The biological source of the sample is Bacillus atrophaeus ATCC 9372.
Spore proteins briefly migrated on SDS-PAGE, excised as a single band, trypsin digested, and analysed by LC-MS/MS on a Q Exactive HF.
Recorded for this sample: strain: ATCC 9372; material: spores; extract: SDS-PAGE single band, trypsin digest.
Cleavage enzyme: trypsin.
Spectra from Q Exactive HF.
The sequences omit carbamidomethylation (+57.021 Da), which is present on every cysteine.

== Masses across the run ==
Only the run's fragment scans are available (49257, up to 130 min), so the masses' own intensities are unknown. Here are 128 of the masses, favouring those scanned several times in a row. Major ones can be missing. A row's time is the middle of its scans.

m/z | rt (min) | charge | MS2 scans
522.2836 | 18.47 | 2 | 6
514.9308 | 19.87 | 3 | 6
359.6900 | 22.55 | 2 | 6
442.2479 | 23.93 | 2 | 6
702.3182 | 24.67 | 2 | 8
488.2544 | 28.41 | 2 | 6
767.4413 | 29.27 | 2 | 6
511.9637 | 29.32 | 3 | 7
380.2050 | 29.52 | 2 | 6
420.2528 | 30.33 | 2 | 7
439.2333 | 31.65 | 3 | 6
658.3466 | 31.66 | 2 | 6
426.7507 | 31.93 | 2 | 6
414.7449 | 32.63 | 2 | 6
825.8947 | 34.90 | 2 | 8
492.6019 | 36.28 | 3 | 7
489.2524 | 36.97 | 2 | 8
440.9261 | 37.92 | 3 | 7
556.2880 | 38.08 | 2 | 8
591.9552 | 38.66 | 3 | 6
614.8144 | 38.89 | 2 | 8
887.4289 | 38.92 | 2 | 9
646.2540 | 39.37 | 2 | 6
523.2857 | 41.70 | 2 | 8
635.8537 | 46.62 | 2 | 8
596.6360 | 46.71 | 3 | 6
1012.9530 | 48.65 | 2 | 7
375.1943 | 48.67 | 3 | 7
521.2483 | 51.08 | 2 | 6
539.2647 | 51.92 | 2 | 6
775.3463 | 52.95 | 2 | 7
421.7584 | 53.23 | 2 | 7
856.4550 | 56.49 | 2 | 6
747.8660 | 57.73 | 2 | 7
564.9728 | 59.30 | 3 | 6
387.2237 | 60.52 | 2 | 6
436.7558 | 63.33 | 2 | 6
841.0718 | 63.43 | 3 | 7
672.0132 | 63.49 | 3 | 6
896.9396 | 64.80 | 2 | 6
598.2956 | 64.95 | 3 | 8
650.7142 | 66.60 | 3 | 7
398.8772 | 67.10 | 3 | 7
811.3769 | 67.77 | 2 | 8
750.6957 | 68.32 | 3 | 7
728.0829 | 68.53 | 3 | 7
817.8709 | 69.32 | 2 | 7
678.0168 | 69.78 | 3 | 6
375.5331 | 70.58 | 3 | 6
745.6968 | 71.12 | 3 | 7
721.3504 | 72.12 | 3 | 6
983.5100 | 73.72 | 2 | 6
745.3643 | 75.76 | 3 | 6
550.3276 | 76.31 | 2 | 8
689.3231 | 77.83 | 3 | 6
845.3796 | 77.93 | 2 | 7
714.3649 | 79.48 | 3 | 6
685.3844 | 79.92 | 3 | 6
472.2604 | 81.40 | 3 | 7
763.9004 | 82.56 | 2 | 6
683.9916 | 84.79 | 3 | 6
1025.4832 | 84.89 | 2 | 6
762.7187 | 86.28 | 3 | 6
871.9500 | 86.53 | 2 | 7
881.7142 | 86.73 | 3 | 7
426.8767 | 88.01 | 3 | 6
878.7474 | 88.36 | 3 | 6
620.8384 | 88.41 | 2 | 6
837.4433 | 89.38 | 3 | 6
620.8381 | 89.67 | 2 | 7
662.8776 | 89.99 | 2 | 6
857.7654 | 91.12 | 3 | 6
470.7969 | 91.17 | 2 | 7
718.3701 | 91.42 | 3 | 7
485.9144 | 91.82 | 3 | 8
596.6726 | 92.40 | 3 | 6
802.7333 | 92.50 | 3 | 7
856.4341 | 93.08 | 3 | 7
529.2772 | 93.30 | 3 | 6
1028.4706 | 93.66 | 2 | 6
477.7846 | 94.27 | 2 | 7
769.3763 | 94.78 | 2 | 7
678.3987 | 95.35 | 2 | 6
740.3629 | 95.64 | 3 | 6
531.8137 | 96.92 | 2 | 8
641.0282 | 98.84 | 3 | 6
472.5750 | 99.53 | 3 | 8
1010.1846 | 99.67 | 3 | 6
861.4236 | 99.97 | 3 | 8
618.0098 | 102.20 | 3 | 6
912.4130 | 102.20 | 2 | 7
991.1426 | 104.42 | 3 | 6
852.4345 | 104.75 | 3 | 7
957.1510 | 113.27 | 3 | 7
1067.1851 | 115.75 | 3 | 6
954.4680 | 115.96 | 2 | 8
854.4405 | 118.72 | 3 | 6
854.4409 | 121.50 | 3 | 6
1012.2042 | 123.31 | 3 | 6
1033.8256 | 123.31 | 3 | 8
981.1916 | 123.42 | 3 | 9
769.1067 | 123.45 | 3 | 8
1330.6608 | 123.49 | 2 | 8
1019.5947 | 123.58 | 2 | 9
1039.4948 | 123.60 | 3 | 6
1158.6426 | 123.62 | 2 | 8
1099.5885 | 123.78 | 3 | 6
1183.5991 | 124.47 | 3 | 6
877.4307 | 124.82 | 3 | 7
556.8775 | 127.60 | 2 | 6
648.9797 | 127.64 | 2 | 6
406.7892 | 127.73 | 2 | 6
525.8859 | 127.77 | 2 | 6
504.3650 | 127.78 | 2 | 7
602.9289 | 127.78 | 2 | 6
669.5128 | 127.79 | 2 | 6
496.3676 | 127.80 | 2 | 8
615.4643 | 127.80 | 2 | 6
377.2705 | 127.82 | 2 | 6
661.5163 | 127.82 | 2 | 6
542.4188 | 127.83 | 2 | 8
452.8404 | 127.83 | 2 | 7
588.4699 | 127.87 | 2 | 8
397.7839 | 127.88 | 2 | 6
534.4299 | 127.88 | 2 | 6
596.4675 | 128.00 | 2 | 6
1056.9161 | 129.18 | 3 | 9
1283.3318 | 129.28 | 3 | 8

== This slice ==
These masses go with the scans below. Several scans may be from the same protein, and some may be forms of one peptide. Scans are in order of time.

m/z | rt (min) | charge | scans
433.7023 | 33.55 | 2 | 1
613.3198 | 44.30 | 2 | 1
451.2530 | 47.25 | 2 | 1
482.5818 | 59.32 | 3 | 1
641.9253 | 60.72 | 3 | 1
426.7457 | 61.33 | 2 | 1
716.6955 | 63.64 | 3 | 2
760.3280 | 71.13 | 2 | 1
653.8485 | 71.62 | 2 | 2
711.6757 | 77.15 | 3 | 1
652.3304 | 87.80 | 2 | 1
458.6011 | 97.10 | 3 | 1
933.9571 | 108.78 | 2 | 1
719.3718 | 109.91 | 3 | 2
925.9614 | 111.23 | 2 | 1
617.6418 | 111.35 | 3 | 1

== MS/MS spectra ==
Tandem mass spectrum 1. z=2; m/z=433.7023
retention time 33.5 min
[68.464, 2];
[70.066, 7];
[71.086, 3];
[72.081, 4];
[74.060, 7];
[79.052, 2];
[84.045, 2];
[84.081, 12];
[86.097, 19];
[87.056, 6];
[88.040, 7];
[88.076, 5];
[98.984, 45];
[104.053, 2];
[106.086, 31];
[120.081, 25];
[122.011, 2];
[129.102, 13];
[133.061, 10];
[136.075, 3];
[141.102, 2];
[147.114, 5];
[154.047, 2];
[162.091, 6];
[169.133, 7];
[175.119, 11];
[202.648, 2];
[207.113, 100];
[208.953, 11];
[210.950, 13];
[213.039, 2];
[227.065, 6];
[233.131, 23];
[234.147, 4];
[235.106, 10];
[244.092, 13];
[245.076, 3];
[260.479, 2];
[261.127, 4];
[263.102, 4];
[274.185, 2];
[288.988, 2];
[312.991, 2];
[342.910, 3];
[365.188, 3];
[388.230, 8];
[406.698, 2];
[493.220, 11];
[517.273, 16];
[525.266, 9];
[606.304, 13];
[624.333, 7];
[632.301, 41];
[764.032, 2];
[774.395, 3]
ID: SFDENVR - 0.99
Source protein: Amidohydrolase (BATR1942_02665, A0ABN3Z694)
Peaks accounted for: 72.081 is immonium V; 84.045 is immonium E-H2O; 87.056 is immonium N; 88.040 is immonium D; 120.081 is immonium F; 175.119 is y1; 207.113 is a2; 235.106 is b2; 274.185 is y2; 388.230 is y3; 517.273 is y4; 632.301 is y5

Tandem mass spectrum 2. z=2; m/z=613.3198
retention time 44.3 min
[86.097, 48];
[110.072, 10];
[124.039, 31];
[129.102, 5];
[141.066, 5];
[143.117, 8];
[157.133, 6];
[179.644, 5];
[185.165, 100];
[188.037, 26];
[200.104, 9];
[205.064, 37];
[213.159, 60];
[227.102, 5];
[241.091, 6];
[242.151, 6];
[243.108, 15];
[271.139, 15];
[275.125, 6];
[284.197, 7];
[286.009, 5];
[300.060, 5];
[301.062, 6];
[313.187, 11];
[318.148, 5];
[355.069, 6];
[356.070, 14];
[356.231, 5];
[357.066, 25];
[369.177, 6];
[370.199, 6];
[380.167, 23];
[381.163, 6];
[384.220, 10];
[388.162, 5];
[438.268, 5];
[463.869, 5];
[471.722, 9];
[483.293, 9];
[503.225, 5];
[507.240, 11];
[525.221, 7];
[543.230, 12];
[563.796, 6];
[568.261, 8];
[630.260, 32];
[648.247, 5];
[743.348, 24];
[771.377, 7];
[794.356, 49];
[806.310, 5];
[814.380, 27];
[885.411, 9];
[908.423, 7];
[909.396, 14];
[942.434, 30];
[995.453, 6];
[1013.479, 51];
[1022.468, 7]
ID: VLAGAAISYHHS - 0.99
Source protein: Amidohydrolase (BATR1942_02665, A0ABN3Z694)
Peaks accounted for: 86.097 is immonium L/I; 110.072 is immonium H; 185.165 is a2; 200.104 is internal AGA; 213.159 is b2; 242.151 is internal LAG; 243.108 is y2; 271.139 is internal AGAA; 275.125 is internal HH; 284.197 is b3; 313.187 is internal LAGA; 380.167 is y3; 388.162 is internal SYH; 471.722 is y9^2; 483.293 is b6; 507.240 is y10^2; 525.221 is y4-H2O; 543.230 is y4; 630.260 is y5; 743.348 is y6; 814.380 is y7; 885.411 is y8; 942.434 is y9; 995.453 is y10-H2O; 1013.479 is y10
Another precursor seems to contribute: GM(ox)LDPEYEEK (2+, m/z 613.77): 205.064 is b2; 318.148 is b3; 568.261 is y4; 794.356 is y6; 1022.468 is y8

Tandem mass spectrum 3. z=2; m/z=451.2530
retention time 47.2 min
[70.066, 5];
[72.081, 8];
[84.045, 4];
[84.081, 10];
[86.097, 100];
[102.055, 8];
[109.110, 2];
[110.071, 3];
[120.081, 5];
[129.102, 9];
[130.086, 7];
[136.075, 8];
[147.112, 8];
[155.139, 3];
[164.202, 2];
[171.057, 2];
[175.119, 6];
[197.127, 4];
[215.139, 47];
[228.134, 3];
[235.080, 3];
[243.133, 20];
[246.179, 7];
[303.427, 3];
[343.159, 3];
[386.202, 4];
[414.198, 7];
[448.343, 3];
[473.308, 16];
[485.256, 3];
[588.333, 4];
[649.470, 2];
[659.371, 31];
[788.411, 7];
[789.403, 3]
ID: LEADGGLVK - 0.99
Source protein: SMP-30/Gluconolactonase/LRE-like region domain-containing protein (BATR1942_14525, A0ABM5M1B8)
Peaks accounted for: 72.081 is immonium V; 84.045 is immonium E-H2O; 84.081 is immonium K-NH3; 86.097 is immonium L/I; 102.055 is immonium E; 129.102 is y1-H2O; 130.086 is y1-NH3; 147.112 is y1; 215.139 is a2; 228.134 is internal GGL; 243.133 is b2; 246.179 is y2; 343.159 is internal DGGL; 473.308 is y5; 588.333 is y6; 659.371 is y7; 788.411 is y8

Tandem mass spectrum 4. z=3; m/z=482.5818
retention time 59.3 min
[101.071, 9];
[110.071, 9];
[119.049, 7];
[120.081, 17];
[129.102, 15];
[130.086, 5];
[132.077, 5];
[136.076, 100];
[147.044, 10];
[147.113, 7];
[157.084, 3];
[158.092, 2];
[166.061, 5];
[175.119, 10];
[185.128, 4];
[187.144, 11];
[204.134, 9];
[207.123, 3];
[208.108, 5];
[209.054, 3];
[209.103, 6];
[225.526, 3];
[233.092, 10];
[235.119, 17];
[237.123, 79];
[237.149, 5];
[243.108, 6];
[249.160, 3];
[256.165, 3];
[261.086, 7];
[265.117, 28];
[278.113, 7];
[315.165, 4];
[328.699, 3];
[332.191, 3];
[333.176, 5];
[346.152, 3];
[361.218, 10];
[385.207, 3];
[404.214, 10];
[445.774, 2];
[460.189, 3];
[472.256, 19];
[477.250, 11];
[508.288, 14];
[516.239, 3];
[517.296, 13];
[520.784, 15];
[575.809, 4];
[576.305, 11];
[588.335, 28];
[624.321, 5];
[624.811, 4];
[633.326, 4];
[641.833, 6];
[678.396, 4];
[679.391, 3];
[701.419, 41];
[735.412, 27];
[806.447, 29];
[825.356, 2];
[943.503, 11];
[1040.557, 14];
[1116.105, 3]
ID: YNQPHAGGLFSVR - 0.99
Source protein: SMP-30/Gluconolactonase/LRE-like region domain-containing protein (BATR1942_14525, A0ABM5M1B8)
Peaks accounted for: 101.071 is immonium Q; 110.071 is immonium H; 120.081 is immonium F; 136.076 is immonium Y; 158.092 is y1-NH3; 175.119 is y1; 207.123 is internal PH-CO; 209.103 is internal HA; 235.119 is internal PH; 243.108 is internal NQ; 261.086 is b2-NH3; 278.113 is b2; 361.218 is y3; 472.256 is y9^2; 508.288 is y4; 520.784 is y10^2; 575.809 is y11-H2O^2; 576.305 is y11-NH3^2; 633.326 is y12-NH3^2; 641.833 is y12^2; 678.396 is y6; 735.412 is y7; 806.447 is y8; 825.356 is b8; 943.503 is y9; 1040.557 is y10

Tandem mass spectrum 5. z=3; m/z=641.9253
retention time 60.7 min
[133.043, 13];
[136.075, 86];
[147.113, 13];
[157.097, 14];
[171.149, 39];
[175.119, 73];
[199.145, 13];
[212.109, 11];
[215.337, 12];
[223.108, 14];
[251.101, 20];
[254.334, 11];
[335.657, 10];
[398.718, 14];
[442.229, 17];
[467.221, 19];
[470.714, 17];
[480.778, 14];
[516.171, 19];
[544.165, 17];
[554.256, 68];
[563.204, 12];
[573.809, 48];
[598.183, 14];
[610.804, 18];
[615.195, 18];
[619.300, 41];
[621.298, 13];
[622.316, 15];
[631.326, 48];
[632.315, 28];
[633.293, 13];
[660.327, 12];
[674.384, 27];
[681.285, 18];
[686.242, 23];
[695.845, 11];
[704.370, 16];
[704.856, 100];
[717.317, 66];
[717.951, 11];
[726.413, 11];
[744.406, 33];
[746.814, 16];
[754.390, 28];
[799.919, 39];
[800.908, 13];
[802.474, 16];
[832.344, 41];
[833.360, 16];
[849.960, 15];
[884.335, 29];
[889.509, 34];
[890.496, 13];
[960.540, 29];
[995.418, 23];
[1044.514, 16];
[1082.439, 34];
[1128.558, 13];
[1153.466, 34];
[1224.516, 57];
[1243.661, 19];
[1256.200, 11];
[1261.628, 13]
ID: GVCDMHAASYDYSYER - 0.99
Source protein: Amidohydrolase (BATR1942_02665, A0ABN3Z694)
Peaks accounted for: 133.043 is immonium C(cam); 136.075 is immonium Y; 157.097 is b2; 175.119 is y1; 467.221 is y3; 544.165 is internal CDMH; 554.256 is y4; 563.204 is b5; 681.285 is y11^2; 717.317 is y5; 746.814 is y12^2; 832.344 is y6; 884.335 is y14^2; 995.418 is y7; 1082.439 is y8; 1153.466 is y9; 1224.516 is y10

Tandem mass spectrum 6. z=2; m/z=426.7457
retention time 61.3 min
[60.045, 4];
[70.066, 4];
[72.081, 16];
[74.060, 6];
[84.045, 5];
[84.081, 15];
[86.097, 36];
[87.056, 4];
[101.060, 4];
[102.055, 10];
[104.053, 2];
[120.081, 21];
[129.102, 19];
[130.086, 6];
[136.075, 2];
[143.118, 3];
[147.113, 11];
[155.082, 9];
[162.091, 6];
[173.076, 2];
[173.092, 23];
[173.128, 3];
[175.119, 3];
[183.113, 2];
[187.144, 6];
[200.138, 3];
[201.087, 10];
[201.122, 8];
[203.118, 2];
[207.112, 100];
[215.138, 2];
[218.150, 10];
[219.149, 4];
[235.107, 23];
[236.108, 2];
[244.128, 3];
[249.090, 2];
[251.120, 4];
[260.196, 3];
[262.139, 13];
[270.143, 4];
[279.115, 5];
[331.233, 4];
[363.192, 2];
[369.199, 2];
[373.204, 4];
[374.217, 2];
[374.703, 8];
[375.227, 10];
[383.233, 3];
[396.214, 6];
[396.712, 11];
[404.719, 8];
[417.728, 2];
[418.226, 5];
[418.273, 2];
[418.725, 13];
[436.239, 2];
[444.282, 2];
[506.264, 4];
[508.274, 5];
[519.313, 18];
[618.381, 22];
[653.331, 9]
ID: SFVTSLAK - 0.99
Source protein: SMP-30/Gluconolactonase/LRE-like region domain-containing protein (BATR1942_14525, A0ABM5M1B8)
Peaks accounted for: 60.045 is a1; 72.081 is immonium V; 74.060 is immonium T; 84.081 is immonium K-NH3; 86.097 is immonium L/I; 120.081 is immonium F; 129.102 is y1-H2O; 130.086 is y1-NH3; 147.113 is y1; 200.138 is y2-H2O; 201.122 is y2-NH3; 207.112 is a2; 218.150 is y2; 235.107 is b2; 331.233 is y3; 383.233 is y7^2; 519.313 is y5; 618.381 is y6

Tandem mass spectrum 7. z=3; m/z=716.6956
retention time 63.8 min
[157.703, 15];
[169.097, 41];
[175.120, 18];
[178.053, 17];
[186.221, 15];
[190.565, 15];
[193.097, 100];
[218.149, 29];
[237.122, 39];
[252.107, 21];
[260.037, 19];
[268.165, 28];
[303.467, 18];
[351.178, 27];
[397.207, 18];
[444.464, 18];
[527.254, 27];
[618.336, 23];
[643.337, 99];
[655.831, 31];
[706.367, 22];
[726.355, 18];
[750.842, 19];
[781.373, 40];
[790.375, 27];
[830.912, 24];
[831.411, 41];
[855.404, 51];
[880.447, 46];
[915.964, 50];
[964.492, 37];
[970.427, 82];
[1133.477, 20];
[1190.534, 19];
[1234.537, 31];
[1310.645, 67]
ID: GYPAVVNHPEETDHLASIAK - 0.90
Source protein: Amidohydrolase (BATR1942_02665, A0ABN3Z694)
Peaks accounted for: 193.097 is a2; 218.149 is y2; 268.165 is internal PAV; 351.178 is internal VNH; 618.336 is internal PAVVNH; 655.831 is y12^2; 781.373 is y14^2; 830.912 is y15^2; 831.411 is y15^2+i; 880.447 is y16^2; 915.964 is y17^2; 964.492 is y18^2; 1310.645 is y12

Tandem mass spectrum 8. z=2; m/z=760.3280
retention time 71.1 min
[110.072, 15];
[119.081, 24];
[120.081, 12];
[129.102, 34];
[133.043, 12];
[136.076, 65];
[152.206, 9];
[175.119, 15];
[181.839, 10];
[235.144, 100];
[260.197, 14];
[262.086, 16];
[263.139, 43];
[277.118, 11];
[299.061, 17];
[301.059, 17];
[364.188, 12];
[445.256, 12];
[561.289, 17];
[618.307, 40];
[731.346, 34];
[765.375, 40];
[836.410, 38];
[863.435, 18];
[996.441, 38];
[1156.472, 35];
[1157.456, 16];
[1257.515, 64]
ID: YVTCCAFGGEDLK - 0.99
Source protein: SMP-30/Gluconolactonase/LRE-like region domain-containing protein (BATR1942_14525, A0ABM5M1B8)
Peaks accounted for: 120.081 is immonium F; 129.102 is y1-H2O; 133.043 is immonium C(cam); 136.076 is immonium Y; 235.144 is a2; 260.197 is y2; 262.086 is internal TC; 263.139 is b2; 364.188 is b3; 561.289 is y5; 618.307 is y6; 765.375 is y7; 836.410 is y8; 996.441 is y9; 1156.472 is y10; 1257.515 is y11

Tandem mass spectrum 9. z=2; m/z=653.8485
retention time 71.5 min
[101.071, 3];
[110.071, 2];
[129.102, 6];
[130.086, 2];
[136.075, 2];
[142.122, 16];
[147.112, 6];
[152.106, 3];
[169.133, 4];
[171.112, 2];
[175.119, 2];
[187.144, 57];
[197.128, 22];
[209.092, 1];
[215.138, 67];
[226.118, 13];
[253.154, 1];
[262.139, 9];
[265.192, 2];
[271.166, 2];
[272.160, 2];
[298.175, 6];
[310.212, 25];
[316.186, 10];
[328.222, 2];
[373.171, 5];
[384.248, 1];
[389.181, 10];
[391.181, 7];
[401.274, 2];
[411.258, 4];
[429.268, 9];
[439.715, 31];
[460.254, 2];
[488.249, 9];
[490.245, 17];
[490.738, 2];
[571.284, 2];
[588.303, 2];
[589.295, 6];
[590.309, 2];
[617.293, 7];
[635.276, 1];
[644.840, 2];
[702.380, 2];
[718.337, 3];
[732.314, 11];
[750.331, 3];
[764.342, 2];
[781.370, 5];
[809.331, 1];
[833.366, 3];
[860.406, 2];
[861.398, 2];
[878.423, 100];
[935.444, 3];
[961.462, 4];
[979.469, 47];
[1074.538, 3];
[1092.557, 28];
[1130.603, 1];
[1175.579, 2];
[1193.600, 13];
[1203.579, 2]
ID: ITITPQYVEDK - 0.99
Source protein: ATP-dependent protease ATPase subunit HslU (hslU, A0ABM5LW89)
Peaks accounted for: 101.071 is immonium Q; 129.102 is y1-H2O; 130.086 is y1-NH3; 136.075 is immonium Y; 147.112 is y1; 187.144 is a2; 197.128 is b2-H2O; 215.138 is b2; 226.118 is internal PQ; 262.139 is y2; 298.175 is internal TIT-H2O; 310.212 is b3-H2O; 316.186 is internal TIT; 328.222 is b3; 373.171 is y3-H2O; 389.181 is internal PQY; 391.181 is y3; 401.274 is a4; 411.258 is b4-H2O; 429.268 is b4; 439.715 is y7^2; 488.249 is internal PQYV; 490.245 is y4; 588.303 is y10-H2O^2; 617.293 is internal PQYVE; 644.840 is parent-H2O^2; 732.314 is internal PQYVED; 764.342 is y6-NH3; 781.370 is y6; 860.406 is y7-H2O; 861.398 is y7-NH3; 878.423 is y7; 961.462 is y8-H2O; 979.469 is y8; 1074.538 is y9-H2O; 1092.557 is y9; 1193.600 is y10

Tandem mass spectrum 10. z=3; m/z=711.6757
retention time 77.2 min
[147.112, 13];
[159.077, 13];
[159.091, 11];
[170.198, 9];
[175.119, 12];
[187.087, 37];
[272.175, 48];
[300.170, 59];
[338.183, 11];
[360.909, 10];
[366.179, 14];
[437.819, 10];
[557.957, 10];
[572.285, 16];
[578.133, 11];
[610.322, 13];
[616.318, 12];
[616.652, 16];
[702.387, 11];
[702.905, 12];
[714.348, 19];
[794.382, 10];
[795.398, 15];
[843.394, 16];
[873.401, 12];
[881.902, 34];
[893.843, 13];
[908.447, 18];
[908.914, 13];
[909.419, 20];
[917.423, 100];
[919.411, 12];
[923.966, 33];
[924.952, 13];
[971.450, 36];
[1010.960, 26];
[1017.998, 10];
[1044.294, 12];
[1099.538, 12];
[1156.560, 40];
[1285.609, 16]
ID: LWAGTTSMEGKQEAASFYR - 0.99
Source protein: SMP-30/Gluconolactonase/LRE-like region domain-containing protein (BATR1942_14525, A0ABM5M1B8)
Peaks accounted for: 159.077 is internal GT; 159.091 is immonium W; 175.119 is y1; 272.175 is a2; 300.170 is b2; 338.183 is y2; 572.285 is y4; 714.348 is y6; 843.394 is y7; 873.401 is y16-NH3^2; 881.902 is y16^2; 908.914 is y17-NH3^2; 909.419 is y17-NH3^2+i; 917.423 is y17^2; 971.450 is y8; 1099.538 is y9; 1156.560 is y10; 1285.609 is y11

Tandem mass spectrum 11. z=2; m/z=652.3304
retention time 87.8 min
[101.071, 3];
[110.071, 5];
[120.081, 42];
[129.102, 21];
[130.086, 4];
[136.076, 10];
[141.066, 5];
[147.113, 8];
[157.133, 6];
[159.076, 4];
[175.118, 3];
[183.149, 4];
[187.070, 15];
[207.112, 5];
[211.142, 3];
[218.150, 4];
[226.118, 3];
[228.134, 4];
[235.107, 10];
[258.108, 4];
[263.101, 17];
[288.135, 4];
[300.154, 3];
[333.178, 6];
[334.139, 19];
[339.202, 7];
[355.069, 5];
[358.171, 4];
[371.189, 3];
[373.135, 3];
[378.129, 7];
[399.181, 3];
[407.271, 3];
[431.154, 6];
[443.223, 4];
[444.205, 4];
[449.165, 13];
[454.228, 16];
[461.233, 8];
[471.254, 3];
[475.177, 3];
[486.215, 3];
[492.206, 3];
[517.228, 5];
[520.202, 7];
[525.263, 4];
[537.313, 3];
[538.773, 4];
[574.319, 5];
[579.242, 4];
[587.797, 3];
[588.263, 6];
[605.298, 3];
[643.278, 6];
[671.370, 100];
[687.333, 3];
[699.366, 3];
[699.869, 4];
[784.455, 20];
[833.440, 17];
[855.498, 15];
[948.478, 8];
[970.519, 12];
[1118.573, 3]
ID: ADFDALPIQDAK - 0.99
Source protein: Amidohydrolase (BATR1942_02665, A0ABN3Z694)
Peaks accounted for: 101.071 is immonium Q; 120.081 is immonium F; 129.102 is y1-H2O; 130.086 is y1-NH3; 147.113 is y1; 159.076 is a2; 183.149 is internal LP-CO; 187.070 is b2; 211.142 is internal LP; 218.150 is y2; 235.107 is internal DF-CO; 263.101 is internal DF; 300.154 is internal DAL; 333.178 is y3; 334.139 is b3; 339.202 is internal PIQ; 378.129 is internal DFD; 431.154 is b4-H2O; 443.223 is y4-H2O; 444.205 is y4-NH3; 449.165 is b4; 454.228 is internal PIQD; 461.233 is y4; 492.206 is a5; 520.202 is b5; 525.263 is internal PIQDA; 574.319 is y5; 671.370 is y6; 784.455 is y7; 855.498 is y8; 970.519 is y9

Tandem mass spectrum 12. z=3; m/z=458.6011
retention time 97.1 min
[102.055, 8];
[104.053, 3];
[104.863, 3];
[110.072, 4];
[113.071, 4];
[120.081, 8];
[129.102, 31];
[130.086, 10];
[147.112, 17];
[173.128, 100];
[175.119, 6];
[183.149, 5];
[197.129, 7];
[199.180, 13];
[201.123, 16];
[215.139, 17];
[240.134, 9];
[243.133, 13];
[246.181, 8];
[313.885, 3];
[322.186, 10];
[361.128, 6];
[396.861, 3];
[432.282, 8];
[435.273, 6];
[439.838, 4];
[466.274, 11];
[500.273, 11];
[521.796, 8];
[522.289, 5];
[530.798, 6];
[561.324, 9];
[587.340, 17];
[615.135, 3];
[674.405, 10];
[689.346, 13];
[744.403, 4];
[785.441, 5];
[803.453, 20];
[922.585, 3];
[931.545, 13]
ID: SLLEKEIESVVK - 0.99
Source protein: Amidohydrolase (BATR1942_02665, A0ABN3Z694)
Peaks accounted for: 102.055 is immonium E; 129.102 is y1-H2O; 130.086 is y1-NH3; 147.112 is y1; 173.128 is y3^2; 201.123 is b2; 215.139 is internal LE-CO; 243.133 is internal LE; 246.181 is y2; 432.282 is y4; 466.274 is y8^2; 500.273 is internal LEKE; 521.796 is y9-H2O^2; 522.289 is y9-NH3^2; 530.798 is y9^2; 561.324 is y5; 587.340 is y10^2; 674.405 is y6; 785.441 is y7-H2O; 803.453 is y7; 931.545 is y8

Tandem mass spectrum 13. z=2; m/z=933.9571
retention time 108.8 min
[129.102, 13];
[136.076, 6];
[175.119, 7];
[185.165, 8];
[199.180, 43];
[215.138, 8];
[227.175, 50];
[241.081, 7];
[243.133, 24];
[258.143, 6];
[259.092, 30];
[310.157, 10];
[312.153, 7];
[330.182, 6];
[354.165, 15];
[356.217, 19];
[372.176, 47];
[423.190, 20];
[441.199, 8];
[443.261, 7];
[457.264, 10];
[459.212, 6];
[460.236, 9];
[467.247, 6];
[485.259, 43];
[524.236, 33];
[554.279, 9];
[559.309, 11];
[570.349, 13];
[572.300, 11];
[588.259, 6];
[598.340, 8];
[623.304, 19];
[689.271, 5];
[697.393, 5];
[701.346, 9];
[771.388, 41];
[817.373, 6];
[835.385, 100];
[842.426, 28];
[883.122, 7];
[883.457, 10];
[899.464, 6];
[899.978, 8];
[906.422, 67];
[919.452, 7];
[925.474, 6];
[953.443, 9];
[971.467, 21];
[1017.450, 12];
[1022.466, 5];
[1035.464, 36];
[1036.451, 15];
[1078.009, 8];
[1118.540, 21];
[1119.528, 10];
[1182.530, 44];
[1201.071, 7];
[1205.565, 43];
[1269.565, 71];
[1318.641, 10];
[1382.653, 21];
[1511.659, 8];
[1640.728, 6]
ID: LLEELSFEAPDVTM(ox)EK - 0.99
Source protein: ATP-dependent protease ATPase subunit HslU (hslU, A0ABM5LW89)
Peaks accounted for: 129.102 is y1-H2O; 199.180 is a2; 215.138 is internal LE-CO; 227.175 is b2; 241.081 is internal EE-H2O; 243.133 is internal LE; 258.143 is y2-H2O; 259.092 is internal EE; 312.153 is internal PDV; 354.165 is internal LEE-H2O; 356.217 is b3; 372.176 is internal LEE; 423.190 is y3; 457.264 is a4; 460.236 is y4-CH4SO; 467.247 is b4-H2O; 485.259 is b4; 524.236 is y4; 559.309 is y5-CH4SO; 570.349 is a5; 598.340 is b5; 623.304 is y5; 771.388 is y7-CH4SO; 817.373 is y7-H2O; 835.385 is y7; 842.426 is y8-CH4SO; 906.422 is y8; 971.467 is y9-CH4SO; 1017.450 is y9-H2O; 1035.464 is y9; 1118.540 is y10-CH4SO; 1182.530 is y10; 1205.565 is y11-CH4SO; 1269.565 is y11; 1318.641 is y12-CH4SO; 1382.653 is y12; 1640.728 is y14

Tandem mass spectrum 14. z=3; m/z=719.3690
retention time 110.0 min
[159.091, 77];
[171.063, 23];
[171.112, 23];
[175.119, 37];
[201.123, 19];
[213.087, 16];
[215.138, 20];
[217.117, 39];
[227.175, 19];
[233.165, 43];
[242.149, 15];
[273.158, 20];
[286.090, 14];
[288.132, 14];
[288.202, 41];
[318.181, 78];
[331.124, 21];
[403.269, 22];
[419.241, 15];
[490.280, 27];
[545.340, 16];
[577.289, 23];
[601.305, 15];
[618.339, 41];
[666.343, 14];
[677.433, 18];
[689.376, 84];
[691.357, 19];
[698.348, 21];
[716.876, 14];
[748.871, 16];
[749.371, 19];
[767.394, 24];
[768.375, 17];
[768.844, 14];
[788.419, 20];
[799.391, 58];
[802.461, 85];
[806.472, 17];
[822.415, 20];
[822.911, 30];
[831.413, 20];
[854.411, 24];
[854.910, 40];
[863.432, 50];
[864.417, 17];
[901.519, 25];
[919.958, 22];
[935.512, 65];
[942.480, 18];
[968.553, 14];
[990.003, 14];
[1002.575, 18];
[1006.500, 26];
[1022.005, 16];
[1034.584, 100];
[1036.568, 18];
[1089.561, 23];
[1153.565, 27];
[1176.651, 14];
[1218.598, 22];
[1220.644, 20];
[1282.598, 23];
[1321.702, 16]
ID: LGFIQTTLEFAM(ox)QDKELR - 0.90
Source protein: UTP--glucose-1-phosphate uridylyltransferase (BATR1942_15735, A0ABM5M1Q4)
Peaks accounted for: 171.112 is b2; 175.119 is y1; 288.202 is y2; 318.181 is b3; 545.340 is y4; 577.289 is y9^2; 698.348 is y11^2; 716.876 is y12-CH4SO^2; 748.871 is y12^2; 749.371 is y12^2+i; 767.394 is y13-CH4SO^2; 788.419 is y6; 799.391 is y13^2; 854.411 is y14-H2O^2; 854.910 is y14-NH3^2; 863.432 is y14^2; 919.958 is y15^2; 1006.500 is y8; 1022.005 is y17^2; 1089.561 is y9-CH4SO; 1153.565 is y9; 1282.598 is y10

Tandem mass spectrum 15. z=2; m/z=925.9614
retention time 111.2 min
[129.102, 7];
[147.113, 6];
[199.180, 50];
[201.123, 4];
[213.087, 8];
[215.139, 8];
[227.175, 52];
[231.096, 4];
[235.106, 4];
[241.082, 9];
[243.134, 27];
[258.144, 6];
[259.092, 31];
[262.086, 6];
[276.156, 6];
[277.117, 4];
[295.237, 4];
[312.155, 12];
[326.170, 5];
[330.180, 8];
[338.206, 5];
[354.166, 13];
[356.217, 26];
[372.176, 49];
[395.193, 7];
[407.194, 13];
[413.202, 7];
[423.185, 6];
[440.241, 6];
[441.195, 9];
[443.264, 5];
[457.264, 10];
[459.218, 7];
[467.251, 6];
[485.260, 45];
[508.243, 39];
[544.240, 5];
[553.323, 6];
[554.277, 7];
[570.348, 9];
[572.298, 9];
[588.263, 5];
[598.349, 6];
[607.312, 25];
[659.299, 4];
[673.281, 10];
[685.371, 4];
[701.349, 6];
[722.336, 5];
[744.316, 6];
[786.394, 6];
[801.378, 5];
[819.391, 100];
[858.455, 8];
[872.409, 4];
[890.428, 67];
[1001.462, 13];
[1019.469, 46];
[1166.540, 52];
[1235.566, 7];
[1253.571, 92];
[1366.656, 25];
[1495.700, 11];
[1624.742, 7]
Against scan 13, this peptide measures about 15.99 Da lighter. Shared peaks include that scan's b2, b3, b4 and b5. Shifted by that mass: scan 13's y3 to 407.194, y4 to 508.243, y5 to 607.312, y7 to 819.391, y8 to 890.428.
ID: LLEELSFEAPDVTMEK - 0.99
Source protein: ATP-dependent protease ATPase subunit HslU (hslU, A0ABM5LW89)
Peaks accounted for: 129.102 is y1-H2O; 147.113 is y1; 199.180 is a2; 201.123 is internal LS; 213.087 is internal PD; 215.139 is internal LE-CO; 227.175 is b2; 231.096 is internal EE-CO; 235.106 is internal SF; 241.082 is internal EE-H2O; 243.134 is internal LE; 258.144 is y2-H2O; 259.092 is internal EE; 276.156 is y2; 277.117 is internal FE; 312.155 is internal PDV; 338.206 is b3-H2O; 354.166 is internal LEE-H2O; 356.217 is b3; 372.176 is internal LEE; 407.194 is y3; 413.202 is internal PDVT; 457.264 is a4; 467.251 is b4-H2O; 485.260 is b4; 508.243 is y4; 544.240 is internal PDVTM; 570.348 is a5; 598.349 is b5; 607.312 is y5; 673.281 is internal PDVTME; 685.371 is b6; 722.336 is y6; 801.378 is y7-H2O; 819.391 is y7; 890.428 is y8; 1001.462 is y9-H2O; 1019.469 is y9; 1166.540 is y10; 1235.566 is y11-H2O; 1253.571 is y11; 1366.656 is y12; 1495.700 is y13; 1624.742 is y14

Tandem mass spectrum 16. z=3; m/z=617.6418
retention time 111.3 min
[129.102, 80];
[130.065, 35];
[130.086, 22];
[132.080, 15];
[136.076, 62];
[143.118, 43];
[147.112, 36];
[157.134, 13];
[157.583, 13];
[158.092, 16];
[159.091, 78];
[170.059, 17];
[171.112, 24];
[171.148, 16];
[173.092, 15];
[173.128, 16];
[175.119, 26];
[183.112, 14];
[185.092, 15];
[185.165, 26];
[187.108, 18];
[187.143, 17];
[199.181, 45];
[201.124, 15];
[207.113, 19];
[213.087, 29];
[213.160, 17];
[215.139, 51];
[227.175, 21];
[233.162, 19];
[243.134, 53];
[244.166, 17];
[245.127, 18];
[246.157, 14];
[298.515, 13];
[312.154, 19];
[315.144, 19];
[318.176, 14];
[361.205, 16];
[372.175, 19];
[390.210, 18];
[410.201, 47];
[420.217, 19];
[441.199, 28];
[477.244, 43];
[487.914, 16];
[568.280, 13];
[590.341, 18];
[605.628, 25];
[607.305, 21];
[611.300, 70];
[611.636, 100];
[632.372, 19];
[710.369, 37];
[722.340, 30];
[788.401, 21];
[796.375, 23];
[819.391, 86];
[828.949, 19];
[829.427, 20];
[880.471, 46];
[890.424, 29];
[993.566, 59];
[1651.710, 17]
Same neutral mass as scan 15, in a different charge state and at about the same time. Shared peaks include that scan's b2, y1, y5, y6, y7 and y8.
ID: LLEELSFEAPDVTMEK - 0.90
Source protein: ATP-dependent protease ATPase subunit HslU (hslU, A0ABM5LW89)
Peaks accounted for: 129.102 is y1-H2O; 130.086 is y1-NH3; 147.112 is y1; 199.181 is a2; 227.175 is b2; 312.154 is internal PDV; 372.175 is internal LEE; 410.201 is y7^2; 607.305 is y5; 611.636 is parent-H2O^3; 722.340 is y6; 819.391 is y7; 890.424 is y8

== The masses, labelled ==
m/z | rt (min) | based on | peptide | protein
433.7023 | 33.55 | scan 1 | SFDENVR | Amidohydrolase (A0ABN3Z694)
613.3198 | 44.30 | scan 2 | VLAGAAISYHHS | Amidohydrolase (A0ABN3Z694)
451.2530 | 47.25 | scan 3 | LEADGGLVK | SMP-30/Gluconolactonase/LRE-like region domain-containing protein (A0ABM5M1B8)
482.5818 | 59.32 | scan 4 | YNQPHAGGLFSVR | SMP-30/Gluconolactonase/LRE-like region domain-containing protein (A0ABM5M1B8)
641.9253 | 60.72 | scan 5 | GVCDMHAASYDYSYER | Amidohydrolase (A0ABN3Z694)
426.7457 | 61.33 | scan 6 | SFVTSLAK | SMP-30/Gluconolactonase/LRE-like region domain-containing protein (A0ABM5M1B8)
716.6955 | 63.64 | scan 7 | GYPAVVNHPEETDHLASIAK | Amidohydrolase (A0ABN3Z694)
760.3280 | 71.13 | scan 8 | YVTCCAFGGEDLK | SMP-30/Gluconolactonase/LRE-like region domain-containing protein (A0ABM5M1B8)
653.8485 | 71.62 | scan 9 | ITITPQYVEDK | hslU
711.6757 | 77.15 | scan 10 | LWAGTTSMEGKQEAASFYR | SMP-30/Gluconolactonase/LRE-like region domain-containing protein (A0ABM5M1B8)
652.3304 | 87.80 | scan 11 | ADFDALPIQDAK | Amidohydrolase (A0ABN3Z694)
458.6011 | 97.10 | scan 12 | SLLEKEIESVVK | Amidohydrolase (A0ABN3Z694)
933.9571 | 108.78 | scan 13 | LLEELSFEAPDVTM(ox)EK | hslU
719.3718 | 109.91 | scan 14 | LGFIQTTLEFAM(ox)QDKELR | UTP--glucose-1-phosphate uridylyltransferase (A0ABM5M1Q4)
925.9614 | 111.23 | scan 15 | LLEELSFEAPDVTMEK | hslU
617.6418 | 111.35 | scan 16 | LLEELSFEAPDVTMEK | hslU

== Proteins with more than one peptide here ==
- Scans 1, 2, 5, 7, 11 and 12: 6 peptides of Amidohydrolase (BATR1942_02665, A0ABN3Z694). These scans cover residues 82-93, 266-320 and 385-396 of its 396 residues.
- Scans 3, 4, 6, 8 and 10: 5 peptides of SMP-30/Gluconolactonase/LRE-like region domain-containing protein (BATR1942_14525, A0ABM5M1B8). These scans cover residues 53-60, 110-137, 236-248 and 265-277 of its 292 residues.
- Scans 9, 13, 15 and 16: 2 peptides of ATP-dependent protease ATPase subunit HslU (hslU, A0ABM5LW89). These scans cover residues 426-452 of its 467 residues.